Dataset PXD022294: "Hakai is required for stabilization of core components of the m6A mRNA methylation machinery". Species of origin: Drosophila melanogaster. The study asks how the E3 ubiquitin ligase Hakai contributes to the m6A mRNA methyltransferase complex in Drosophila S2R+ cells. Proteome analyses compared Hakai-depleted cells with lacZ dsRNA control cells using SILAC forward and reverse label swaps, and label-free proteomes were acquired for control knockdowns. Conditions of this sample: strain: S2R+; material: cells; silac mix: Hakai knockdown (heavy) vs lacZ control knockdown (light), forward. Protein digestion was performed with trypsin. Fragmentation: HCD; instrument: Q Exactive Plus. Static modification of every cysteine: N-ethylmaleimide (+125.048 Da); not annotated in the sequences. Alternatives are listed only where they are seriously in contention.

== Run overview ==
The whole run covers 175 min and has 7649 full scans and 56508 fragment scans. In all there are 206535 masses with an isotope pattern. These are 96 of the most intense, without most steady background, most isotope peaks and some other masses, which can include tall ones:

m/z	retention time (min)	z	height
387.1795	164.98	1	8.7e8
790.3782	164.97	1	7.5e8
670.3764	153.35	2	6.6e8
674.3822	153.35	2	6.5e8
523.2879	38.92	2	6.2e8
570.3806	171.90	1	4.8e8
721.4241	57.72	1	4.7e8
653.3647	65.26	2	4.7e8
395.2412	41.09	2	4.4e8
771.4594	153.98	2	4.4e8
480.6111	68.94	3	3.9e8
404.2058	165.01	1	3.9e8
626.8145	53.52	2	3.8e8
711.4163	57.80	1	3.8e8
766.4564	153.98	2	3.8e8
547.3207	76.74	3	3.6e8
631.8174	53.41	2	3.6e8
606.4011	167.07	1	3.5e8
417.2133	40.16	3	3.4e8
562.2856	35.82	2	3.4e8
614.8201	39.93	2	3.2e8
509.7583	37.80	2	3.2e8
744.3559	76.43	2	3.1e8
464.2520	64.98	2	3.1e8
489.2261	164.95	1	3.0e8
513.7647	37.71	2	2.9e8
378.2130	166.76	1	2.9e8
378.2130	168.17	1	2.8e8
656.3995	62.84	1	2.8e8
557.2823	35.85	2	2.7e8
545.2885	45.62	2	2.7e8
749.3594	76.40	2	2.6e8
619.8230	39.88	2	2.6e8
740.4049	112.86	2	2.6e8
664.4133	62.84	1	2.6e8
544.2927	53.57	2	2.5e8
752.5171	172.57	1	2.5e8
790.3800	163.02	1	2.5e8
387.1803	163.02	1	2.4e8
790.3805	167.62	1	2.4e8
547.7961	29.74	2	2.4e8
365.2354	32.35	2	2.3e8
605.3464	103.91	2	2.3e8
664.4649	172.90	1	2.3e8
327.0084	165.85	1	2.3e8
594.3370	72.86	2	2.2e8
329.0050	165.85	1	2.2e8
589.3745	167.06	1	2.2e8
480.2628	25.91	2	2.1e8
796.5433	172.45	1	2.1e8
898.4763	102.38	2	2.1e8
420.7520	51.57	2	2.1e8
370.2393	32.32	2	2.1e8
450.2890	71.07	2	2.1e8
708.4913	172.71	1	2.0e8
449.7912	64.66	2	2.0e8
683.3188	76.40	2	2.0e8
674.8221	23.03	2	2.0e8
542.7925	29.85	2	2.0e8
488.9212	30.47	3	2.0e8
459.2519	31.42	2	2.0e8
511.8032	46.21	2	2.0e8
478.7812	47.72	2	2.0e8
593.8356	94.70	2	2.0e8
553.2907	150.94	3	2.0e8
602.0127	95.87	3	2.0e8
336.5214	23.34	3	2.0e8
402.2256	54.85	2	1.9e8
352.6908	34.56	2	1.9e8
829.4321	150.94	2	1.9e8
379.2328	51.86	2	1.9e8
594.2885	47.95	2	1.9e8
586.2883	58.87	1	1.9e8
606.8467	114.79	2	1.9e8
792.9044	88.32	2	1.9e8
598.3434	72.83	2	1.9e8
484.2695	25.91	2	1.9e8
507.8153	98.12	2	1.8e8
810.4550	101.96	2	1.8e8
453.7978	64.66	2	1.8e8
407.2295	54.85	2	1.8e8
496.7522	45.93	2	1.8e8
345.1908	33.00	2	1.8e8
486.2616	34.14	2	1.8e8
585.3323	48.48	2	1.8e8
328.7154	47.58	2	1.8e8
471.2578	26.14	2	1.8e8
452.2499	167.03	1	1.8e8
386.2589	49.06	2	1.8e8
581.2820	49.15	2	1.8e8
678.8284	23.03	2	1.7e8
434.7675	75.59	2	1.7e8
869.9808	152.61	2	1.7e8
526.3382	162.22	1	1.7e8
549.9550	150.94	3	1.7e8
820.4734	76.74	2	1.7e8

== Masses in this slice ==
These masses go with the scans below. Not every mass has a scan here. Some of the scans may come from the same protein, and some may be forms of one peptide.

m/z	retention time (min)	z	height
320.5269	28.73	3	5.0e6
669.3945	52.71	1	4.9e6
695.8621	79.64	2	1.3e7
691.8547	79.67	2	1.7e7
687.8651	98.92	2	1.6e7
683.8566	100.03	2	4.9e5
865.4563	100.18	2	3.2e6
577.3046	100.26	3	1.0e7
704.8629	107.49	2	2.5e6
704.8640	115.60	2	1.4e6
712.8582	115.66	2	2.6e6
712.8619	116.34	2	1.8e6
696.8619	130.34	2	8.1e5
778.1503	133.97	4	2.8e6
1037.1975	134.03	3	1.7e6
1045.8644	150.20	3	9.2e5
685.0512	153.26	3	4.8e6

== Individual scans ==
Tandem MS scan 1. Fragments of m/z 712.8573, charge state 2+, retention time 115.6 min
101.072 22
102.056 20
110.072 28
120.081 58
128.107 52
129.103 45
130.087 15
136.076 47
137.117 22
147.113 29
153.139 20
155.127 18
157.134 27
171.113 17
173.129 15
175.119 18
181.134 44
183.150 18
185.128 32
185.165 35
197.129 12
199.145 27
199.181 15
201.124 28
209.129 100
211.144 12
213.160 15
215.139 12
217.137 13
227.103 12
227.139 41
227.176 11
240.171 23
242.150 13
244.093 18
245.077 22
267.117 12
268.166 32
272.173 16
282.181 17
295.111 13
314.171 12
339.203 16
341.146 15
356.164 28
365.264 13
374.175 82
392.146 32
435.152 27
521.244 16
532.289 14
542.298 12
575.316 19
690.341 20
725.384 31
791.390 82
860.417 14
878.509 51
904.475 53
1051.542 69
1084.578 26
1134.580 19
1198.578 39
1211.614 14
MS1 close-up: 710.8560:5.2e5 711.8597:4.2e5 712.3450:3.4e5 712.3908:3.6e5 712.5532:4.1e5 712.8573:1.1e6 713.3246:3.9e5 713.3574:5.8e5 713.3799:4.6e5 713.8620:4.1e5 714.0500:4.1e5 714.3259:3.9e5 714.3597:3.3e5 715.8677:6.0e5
Annotation:
147.113,y1
575.316,y5
690.341,y6
791.390,y7
904.475,y8
1051.542,y9
1198.578,y10
227.139,b2
374.175,b3
521.244,b4
129.103,y1-18
130.087,y1-17
1134.580,y10-64
209.129,b2-18
356.164,b3-18
128.107,a1
199.145,a2
197.129,int LT-18
215.139,int LT
267.117,int M(ox)F-28
295.111,int M(ox)F
120.081,immonium F
Rank 1: (ac)-LAM(ox)FLTDSNNIK (likely, 75%)
Protein: Lysine--tRNA ligase (LysRS, Q8SXM8), if the peptide is right

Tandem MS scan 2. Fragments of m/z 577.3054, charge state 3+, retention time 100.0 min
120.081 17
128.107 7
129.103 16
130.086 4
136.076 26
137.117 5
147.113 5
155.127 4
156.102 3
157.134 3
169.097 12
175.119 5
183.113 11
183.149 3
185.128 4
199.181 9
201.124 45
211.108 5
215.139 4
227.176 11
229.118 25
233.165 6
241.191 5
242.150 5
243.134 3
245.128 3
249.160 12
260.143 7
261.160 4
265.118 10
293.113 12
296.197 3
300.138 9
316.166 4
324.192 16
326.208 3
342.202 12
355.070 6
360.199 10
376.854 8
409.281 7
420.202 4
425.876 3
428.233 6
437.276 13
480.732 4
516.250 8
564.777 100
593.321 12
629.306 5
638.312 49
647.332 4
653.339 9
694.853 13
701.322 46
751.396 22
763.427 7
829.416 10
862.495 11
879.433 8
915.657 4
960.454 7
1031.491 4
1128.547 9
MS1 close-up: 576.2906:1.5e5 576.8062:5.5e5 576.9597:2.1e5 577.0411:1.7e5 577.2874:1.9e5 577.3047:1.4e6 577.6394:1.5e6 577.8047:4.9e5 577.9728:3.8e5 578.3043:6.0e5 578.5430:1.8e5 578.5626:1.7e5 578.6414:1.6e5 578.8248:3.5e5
Annotation:
175.119,y1
360.199,y3
701.322,y6
829.416,y7
960.454,y8
480.732,y8^2+
1031.491,y9
516.250,y9^2+
1128.547,y10
564.777,y10^2+
638.312,y11^2+
694.853,y12^2+
751.396,y13^2+
229.118,b2
342.202,b3
629.306,y11-18^2+
211.108,b2-18
324.192,b3-18
437.276,b4-18
201.124,a2
169.097,int PA
199.181,int LL-28
227.176,int LL
233.165,int LF-28
245.128,int FP
260.143,int MK
261.160,int LF
300.138,int PAM
316.166,int FPA
428.233,int PAMK
120.081,immonium F
Rank 1: EVLLFPAMKPEDANR (confident, 99%)
Protein: Lysine--tRNA ligase (LysRS, Q8SXM8)

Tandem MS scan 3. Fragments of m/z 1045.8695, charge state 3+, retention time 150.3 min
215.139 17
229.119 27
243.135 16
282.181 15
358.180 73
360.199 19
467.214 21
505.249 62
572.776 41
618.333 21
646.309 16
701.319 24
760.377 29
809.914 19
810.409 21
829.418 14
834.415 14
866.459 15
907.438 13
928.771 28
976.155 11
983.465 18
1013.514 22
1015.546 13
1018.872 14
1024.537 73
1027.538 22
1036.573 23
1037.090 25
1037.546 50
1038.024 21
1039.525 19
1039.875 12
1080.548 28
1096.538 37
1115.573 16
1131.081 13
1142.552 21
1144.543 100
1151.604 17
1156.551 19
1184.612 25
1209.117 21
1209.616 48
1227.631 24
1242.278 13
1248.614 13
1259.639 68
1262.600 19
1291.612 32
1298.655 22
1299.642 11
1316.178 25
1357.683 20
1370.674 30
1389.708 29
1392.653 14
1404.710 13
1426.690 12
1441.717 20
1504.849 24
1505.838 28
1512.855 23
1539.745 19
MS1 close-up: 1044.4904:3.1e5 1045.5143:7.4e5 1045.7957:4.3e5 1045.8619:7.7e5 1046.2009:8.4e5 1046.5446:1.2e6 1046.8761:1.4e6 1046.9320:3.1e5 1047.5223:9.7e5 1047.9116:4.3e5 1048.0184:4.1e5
Compared with scan 2, the neutral mass is about 1405.69 Da heavier. The peaks in common include that scan's y3, y6 and y7.
Annotation:
360.199,y3
701.319,y6
829.418,y7
1144.543,y10
572.776,y10^2+
1291.612,y11
646.309,y11^2+
1404.710,y12
1151.604,y20^2+
1209.117,y21^2+
1259.639,y22^2+
1316.178,y23^2+
1389.708,y24^2+
358.180,b3
505.249,b4
618.333,b5
834.415,b7
1262.600,b11
760.377,b13^2+
809.914,b14^2+
866.459,b15^2+
1080.548,y10-64
1227.631,y22-64^2+
1209.616,b21-17^2+
1024.537,p-64^3+
1039.875,p-18^3+
215.139,int LT
229.119,int EV
810.409,b14^2+ iso1
Rank 1: (ac)-LAMFLTDSNNIKEVLLFPAM(ox)KPEDANR (probable, 85%)
Protein: Lysine--tRNA ligase (LysRS, Q8SXM8)

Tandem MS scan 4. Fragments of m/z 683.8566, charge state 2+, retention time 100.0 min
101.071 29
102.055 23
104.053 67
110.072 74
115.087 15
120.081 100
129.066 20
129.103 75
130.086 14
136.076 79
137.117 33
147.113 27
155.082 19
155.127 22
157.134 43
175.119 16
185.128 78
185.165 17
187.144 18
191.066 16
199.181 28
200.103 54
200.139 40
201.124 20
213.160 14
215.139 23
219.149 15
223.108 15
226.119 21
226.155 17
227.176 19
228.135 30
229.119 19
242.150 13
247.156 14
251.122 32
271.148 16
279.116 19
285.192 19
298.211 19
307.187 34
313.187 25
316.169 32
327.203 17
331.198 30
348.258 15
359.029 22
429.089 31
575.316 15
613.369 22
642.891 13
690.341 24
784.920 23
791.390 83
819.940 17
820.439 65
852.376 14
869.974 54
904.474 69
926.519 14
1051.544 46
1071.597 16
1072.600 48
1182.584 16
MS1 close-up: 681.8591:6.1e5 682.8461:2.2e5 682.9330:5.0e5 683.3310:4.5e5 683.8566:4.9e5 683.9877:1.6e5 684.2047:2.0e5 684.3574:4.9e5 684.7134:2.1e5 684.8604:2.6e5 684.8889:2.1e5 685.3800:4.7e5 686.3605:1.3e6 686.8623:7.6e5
Annotation:
147.113,y1
575.316,y5
690.341,y6
791.390,y7
904.474,y8
1051.544,y9
1182.584,y10
185.128,b2
316.169,b3
129.103,y1-18
130.086,y1-17
157.134,a2
104.053,immonium M
120.081,immonium F
Rank 1: LAMFLTDSNNIK (confident, 99%)
Protein: Lysine--tRNA ligase (LysRS, Q8SXM8)

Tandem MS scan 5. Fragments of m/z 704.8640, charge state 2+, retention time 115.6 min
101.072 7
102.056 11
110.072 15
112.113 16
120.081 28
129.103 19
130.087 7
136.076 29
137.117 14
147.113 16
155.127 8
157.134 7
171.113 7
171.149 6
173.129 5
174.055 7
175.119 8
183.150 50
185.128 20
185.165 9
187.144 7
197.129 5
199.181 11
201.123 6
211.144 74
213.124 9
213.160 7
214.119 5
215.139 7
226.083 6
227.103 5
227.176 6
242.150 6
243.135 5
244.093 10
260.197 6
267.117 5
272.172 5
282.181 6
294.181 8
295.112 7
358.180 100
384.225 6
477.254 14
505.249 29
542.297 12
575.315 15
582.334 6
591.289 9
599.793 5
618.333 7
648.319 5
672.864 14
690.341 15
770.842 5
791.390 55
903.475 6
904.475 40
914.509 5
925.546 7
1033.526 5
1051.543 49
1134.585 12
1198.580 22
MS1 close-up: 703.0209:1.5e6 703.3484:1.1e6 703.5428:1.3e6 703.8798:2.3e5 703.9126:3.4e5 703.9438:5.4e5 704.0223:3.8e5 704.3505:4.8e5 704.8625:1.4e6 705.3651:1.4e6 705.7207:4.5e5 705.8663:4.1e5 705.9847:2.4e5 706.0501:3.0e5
Compared with scan 4, the neutral mass is about 42.01 Da heavier. Recurring here: scan 4's y1, y5, y6, y7, y8 and y9. Moved by the same mass: scan 4's b3 to 358.180.
Annotation:
147.113,y1
260.197,y2
575.315,y5
690.341,y6
791.390,y7
904.475,y8
1051.543,y9
1198.580,y10
599.793,y10^2+
211.144,b2
358.180,b3
505.249,b4
618.333,b5
129.103,y1-18
130.087,y1-17
1033.526,y9-18
1134.585,y10-64
294.181,b3-64
112.113,a1
183.150,a2
477.254,a4
672.864,p-64^2+
187.144,int LT-28
197.129,int LT-18
215.139,int LT
267.117,int M(ox)F-28
295.112,int M(ox)F
120.081,immonium F
Rank 1: (+26)-LAM(ox)FLTDSNNIK (likely, 75%)
Protein: Lysine--tRNA ligase (LysRS, Q8SXM8), if the peptide is right

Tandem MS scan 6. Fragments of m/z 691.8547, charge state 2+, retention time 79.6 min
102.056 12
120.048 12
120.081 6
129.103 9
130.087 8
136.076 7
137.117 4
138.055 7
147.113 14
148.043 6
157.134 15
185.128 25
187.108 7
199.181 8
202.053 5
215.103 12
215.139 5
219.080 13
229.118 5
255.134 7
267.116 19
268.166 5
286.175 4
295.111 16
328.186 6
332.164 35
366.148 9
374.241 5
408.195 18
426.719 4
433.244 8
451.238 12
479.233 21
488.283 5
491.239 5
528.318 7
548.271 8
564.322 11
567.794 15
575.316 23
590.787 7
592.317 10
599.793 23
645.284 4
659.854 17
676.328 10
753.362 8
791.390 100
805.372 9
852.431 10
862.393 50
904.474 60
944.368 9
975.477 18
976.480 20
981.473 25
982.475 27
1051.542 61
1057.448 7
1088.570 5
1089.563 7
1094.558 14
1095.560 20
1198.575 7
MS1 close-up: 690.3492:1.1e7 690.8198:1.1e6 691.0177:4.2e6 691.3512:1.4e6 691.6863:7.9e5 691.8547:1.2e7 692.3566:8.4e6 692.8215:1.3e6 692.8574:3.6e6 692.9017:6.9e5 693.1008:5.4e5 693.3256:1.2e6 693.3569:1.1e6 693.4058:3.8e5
Compared with scan 4, the neutral mass is about 16.00 Da heavier. The peaks in common include scan 4's b2, y1, y5, y7, y8 and y9. Shifted by that mass: that scan's b3 to 332.164, y10 to 1198.575.
Annotation:
147.113,y1
374.241,y3
488.283,y4
575.316,y5
791.390,y7
904.474,y8
1051.542,y9
1198.575,y10
599.793,y10^2+
185.128,b2
332.164,b3
479.233,b4
592.317,b5
129.103,y1-18
130.087,y1-17
567.794,y10-64^2+
590.787,y10-18^2+
268.166,b3-64
528.318,b5-64
157.134,a2
451.238,a4
564.322,a5
659.854,p-64^2+
215.139,int LT
219.080,int AM(ox)
267.116,int M(ox)F-28
295.111,int M(ox)F
366.148,int AM(ox)F
408.195,int M(ox)FL
120.081,immonium F
Rank 1: LAM(ox)FLTDSNNIK (confident, 99%)
Protein: Lysine--tRNA ligase (LysRS, Q8SXM8)

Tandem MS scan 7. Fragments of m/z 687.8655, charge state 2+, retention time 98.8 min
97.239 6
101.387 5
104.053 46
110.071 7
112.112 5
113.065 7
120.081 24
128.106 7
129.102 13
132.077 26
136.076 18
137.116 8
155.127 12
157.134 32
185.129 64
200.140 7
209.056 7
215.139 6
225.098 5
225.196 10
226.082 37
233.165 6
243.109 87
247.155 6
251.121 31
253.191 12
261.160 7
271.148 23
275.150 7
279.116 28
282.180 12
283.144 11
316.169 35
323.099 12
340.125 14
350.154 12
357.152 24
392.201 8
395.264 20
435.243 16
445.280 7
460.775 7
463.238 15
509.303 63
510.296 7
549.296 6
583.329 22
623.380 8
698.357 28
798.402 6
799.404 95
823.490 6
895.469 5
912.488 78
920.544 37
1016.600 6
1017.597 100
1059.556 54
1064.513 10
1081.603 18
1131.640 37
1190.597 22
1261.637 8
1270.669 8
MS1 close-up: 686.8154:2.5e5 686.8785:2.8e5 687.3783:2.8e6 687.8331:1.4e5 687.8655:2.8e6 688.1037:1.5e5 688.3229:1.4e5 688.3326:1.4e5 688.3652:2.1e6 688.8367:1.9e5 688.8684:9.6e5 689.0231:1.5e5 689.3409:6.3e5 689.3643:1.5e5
Compared with scan 4, this peptide measures about 8.02 Da heavier. The peaks in common include scan 4's b2 and b3. Shifted by that mass: that scan's y1 to 155.127, y5 to 583.329, y6 to 698.357, y7 to 799.404, y8 to 912.488.
Annotation:
155.127,y1
583.329,y5
698.357,y6
799.404,y7
912.488,y8
1059.556,y9
1190.597,y10
1261.637,y11
185.129,b2
316.169,b3
463.238,b4
137.116,y1-18
895.469,y8-17
157.134,a2
435.243,a4
350.154,int AMF
392.201,int MFL
104.053,immonium M
120.081,immonium F
Rank 1: LAMFLTDSNNIK(+8) (confident, 99%)
Protein: Lysine--tRNA ligase (LysRS, Q8SXM8)

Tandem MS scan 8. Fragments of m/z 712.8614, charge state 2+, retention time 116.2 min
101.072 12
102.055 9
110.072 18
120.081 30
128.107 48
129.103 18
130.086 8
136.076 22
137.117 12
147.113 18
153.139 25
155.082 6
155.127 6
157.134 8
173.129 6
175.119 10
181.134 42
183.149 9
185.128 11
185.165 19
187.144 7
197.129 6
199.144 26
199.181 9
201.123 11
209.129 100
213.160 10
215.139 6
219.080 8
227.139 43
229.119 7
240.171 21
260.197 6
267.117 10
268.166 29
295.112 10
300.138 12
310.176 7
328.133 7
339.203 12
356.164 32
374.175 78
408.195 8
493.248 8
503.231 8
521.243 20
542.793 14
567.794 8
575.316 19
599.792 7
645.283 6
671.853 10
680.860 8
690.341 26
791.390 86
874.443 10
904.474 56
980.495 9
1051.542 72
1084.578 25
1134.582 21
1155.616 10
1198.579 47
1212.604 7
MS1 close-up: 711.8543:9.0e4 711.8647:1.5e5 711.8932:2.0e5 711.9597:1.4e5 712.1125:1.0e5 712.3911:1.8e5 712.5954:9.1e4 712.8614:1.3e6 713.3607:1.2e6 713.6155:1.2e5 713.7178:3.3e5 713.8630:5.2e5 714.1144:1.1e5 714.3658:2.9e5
Against scan 6, the neutral mass is about 42.01 Da heavier. The peaks in common include scan 6's y1, y5, y7, y8, y9, y10 and y10^2+. Shifted by that mass: that scan's b2 to 227.139, b3 to 374.175, b4 to 521.243.
Annotation:
147.113,y1
260.197,y2
575.316,y5
690.341,y6
791.390,y7
904.474,y8
1051.542,y9
1198.579,y10
599.792,y10^2+
227.139,b2
374.175,b3
521.243,b4
129.103,y1-18
130.086,y1-17
1134.582,y10-64
567.794,y10-64^2+
209.129,b2-18
310.176,b3-64
356.164,b3-18
503.231,b4-18
128.107,a1
199.144,a2
493.248,a4
680.860,p-64^2+
187.144,int LT-28
197.129,int LT-18
215.139,int LT
219.080,int AM(ox)
267.117,int M(ox)F-28
295.112,int M(ox)F
408.195,int M(ox)FL
120.081,immonium F
Rank 1: (ac)-LAM(ox)FLTDSNNIK (possible, 55%)
Protein: Lysine--tRNA ligase (LysRS, Q8SXM8), if the peptide is right

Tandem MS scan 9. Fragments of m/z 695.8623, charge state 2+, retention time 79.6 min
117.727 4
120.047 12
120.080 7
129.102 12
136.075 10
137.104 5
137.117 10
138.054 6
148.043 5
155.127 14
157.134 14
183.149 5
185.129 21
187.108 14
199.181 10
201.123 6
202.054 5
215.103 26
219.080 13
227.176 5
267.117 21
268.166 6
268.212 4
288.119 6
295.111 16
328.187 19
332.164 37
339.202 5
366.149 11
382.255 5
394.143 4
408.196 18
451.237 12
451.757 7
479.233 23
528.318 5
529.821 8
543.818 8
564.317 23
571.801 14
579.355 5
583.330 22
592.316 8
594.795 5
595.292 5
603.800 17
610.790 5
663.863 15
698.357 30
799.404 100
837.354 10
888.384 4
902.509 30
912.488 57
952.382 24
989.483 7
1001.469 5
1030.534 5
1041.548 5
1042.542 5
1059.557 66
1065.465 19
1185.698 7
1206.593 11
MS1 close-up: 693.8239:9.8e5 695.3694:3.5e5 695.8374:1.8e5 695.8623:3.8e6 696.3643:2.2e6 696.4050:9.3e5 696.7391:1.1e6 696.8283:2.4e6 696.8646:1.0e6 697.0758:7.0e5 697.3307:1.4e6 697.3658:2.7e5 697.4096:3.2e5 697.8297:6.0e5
Relative to scan 6, the neutral mass is about 8.02 Da heavier. The peaks in common include scan 6's b2, b3, b4 and b5. Moved by the same mass: scan 6's y1 to 155.127, y3 to 382.255, y5 to 583.330, y7 to 799.404, y8 to 912.488.
Annotation:
155.127,y1
268.212,y2
382.255,y3
583.330,y5
698.357,y6
799.404,y7
912.488,y8
1059.557,y9
1206.593,y10
603.800,y10^2+
185.129,b2
332.164,b3
479.233,b4
592.316,b5
137.117,y1-18
1041.548,y9-18
571.801,y10-64^2+
594.795,y10-18^2+
595.292,y10-17^2+
268.166,b3-64
528.318,b5-64
157.134,a2
451.237,a4
663.863,p-64^2+
219.080,int AM(ox)
267.117,int M(ox)F-28
295.111,int M(ox)F
366.149,int AM(ox)F
408.196,int M(ox)FL
120.080,immonium F
1042.542,y9-18 iso1
Rank 1: LAM(ox)FLTDSNNIK(+8) (confident, 99%)
Protein: Lysine--tRNA ligase (LysRS, Q8SXM8)

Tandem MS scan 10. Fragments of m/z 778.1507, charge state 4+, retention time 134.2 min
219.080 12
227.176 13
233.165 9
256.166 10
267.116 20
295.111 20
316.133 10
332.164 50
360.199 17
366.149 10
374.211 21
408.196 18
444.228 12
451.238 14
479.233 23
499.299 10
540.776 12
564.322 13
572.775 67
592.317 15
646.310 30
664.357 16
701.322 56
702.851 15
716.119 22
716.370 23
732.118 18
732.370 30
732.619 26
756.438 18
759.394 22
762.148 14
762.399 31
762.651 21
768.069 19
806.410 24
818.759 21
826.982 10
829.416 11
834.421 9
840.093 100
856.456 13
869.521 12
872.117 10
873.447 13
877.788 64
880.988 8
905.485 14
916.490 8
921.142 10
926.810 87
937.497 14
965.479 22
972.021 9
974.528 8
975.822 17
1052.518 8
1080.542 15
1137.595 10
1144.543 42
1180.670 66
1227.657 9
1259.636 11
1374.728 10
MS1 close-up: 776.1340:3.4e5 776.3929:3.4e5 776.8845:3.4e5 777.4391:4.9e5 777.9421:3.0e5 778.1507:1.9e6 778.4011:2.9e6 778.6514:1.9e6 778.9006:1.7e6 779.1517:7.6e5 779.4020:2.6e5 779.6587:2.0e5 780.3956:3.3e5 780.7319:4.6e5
Compared with scan 3, the neutral mass is about 26.01 Da lighter. The peaks in common include that scan's y3, y6, y7, y10, y10^2+, y11^2+ and y22^2+. Shifted by that mass: scan 3's b3 to 332.164, b4 to 479.233, b5 to 592.317.
Annotation:
360.199,y3
701.322,y6
829.416,y7
1144.543,y10
572.775,y10^2+
646.310,y11^2+
702.851,y12^2+
759.394,y13^2+
873.447,y15^2+
937.497,y16^2+
768.069,y20^3+
806.410,y21^3+
1259.636,y22^2+
840.093,y22^3+
877.788,y23^3+
926.810,y24^3+
975.822,y25^3+
732.118,y25^4+
332.164,b3
479.233,b4
592.317,b5
1080.542,y10-64
540.776,y10-64^2+
451.238,a4
564.322,a5
762.148,p-64^4+
219.080,int AM(ox)
227.176,int LL
267.116,int M(ox)F-28
295.111,int M(ox)F
316.133,int PAM(ox)
366.149,int AM(ox)F
408.196,int M(ox)FL
444.228,int PAM(ox)K
732.370,y25^4+ iso1
732.619,y25^4+ iso2
762.399,p-64^4+ iso1
762.651,p-64^4+ iso2
Rank 1: LAM(ox)FLTDSNNIKEVLLFPAM(ox)KPEDANR (confident, 99%)
Protein: Lysine--tRNA ligase (LysRS, Q8SXM8)

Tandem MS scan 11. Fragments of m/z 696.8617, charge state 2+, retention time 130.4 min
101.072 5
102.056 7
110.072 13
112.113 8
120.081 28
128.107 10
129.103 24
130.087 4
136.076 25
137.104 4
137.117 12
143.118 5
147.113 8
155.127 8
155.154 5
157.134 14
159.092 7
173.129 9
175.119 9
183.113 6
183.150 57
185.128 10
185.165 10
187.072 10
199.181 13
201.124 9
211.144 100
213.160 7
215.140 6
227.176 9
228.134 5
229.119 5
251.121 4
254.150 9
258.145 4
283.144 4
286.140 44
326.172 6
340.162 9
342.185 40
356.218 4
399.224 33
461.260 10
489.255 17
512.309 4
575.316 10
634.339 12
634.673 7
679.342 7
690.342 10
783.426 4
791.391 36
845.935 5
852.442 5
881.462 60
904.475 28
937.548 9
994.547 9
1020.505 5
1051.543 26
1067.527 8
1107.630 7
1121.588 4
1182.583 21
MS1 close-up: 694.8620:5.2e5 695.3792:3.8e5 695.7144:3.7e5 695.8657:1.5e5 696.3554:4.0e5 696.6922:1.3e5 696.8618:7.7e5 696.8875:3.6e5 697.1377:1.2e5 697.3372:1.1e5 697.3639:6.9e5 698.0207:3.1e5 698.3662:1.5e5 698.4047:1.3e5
Relative to scan 4, the neutral mass is about 26.01 Da heavier. The peaks in common include scan 4's y1, y5, y6, y7, y8, y9 and y10. Moved by the same mass: that scan's b2 to 211.144, b3 to 342.185.
Annotation:
147.113,y1
575.316,y5
690.342,y6
791.391,y7
904.475,y8
1051.543,y9
1182.583,y10
211.144,b2
342.185,b3
489.255,b4
129.103,y1-18
130.087,y1-17
112.113,a1
183.150,a2
461.260,a4
215.140,int LT
228.134,int NI
120.081,immonium F
Rank 1: (+26)-LAMFLTDSNNIK (probable, 85%)
Protein: Lysine--tRNA ligase (LysRS, Q8SXM8)

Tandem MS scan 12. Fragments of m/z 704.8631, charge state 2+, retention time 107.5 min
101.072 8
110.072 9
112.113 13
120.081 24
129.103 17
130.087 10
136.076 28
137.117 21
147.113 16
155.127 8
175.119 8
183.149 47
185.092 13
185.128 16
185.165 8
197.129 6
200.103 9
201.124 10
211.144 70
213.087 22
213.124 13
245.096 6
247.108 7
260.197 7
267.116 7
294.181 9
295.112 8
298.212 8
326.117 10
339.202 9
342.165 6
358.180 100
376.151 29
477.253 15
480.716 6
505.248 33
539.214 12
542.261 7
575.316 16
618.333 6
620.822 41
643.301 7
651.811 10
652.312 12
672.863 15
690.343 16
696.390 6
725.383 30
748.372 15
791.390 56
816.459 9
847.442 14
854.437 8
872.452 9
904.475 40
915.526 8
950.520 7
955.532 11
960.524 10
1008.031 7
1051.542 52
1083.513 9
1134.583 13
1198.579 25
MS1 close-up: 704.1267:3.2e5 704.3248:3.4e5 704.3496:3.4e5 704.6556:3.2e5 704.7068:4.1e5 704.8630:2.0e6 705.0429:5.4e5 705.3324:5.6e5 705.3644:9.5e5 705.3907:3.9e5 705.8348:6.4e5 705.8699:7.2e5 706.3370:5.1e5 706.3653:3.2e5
Against scan 11, the neutral mass is about 16.00 Da heavier. Shared peaks include that scan's b2, y1, y5, y6, y7, y8 and y9. Moved by the same mass: scan 11's b3 to 358.180, b4 to 505.248, y10 to 1198.579.
Annotation:
147.113,y1
260.197,y2
575.316,y5
690.343,y6
791.390,y7
904.475,y8
1051.542,y9
1198.579,y10
211.144,b2
358.180,b3
505.248,b4
618.333,b5
129.103,y1-18
130.087,y1-17
1134.583,y10-64
294.181,b3-64
112.113,a1
183.149,a2
477.253,a4
672.863,p-64^2+
267.116,int M(ox)F-28
295.112,int M(ox)F
120.081,immonium F
Rank 1: (+26)-LAM(ox)FLTDSNNIK (probable, 85%)
Protein: Lysine--tRNA ligase (LysRS, Q8SXM8)

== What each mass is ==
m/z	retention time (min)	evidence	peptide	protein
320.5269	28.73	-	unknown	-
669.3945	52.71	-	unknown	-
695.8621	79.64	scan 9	LAM(ox)FLTDSNNIK(+8)	LysRS
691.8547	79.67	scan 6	LAM(ox)FLTDSNNIK	LysRS
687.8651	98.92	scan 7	LAMFLTDSNNIK(+8)	LysRS
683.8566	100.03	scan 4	LAMFLTDSNNIK	LysRS
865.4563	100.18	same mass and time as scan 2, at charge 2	EVLLFPAMKPEDANR	LysRS
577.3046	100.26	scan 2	EVLLFPAMKPEDANR	LysRS
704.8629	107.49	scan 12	(+26)-LAM(ox)FLTDSNNIK	LysRS
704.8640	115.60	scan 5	(+26)-LAM(ox)FLTDSNNIK (uncertain)	LysRS, if the peptide is right
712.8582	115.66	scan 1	(ac)-LAM(ox)FLTDSNNIK (uncertain)	LysRS, if the peptide is right
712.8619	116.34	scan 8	(ac)-LAM(ox)FLTDSNNIK (uncertain)	LysRS, if the peptide is right
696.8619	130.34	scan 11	(+26)-LAMFLTDSNNIK	LysRS
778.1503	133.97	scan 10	LAM(ox)FLTDSNNIKEVLLFPAM(ox)KPEDANR	LysRS
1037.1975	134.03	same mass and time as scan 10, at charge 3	LAM(ox)FLTDSNNIKEVLLFPAM(ox)KPEDANR	LysRS
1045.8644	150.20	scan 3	(ac)-LAMFLTDSNNIKEVLLFPAM(ox)KPEDANR	LysRS
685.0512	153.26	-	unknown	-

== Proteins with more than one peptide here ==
- Scans 2, 3, 4, 6, 7, 9, 10, 11 and 12: 3 peptides of Lysine--tRNA ligase (LysRS, Q8SXM8). These scans cover residues 537-563 of its 574 residues. Scans 1, 5 and 8 may belong here too.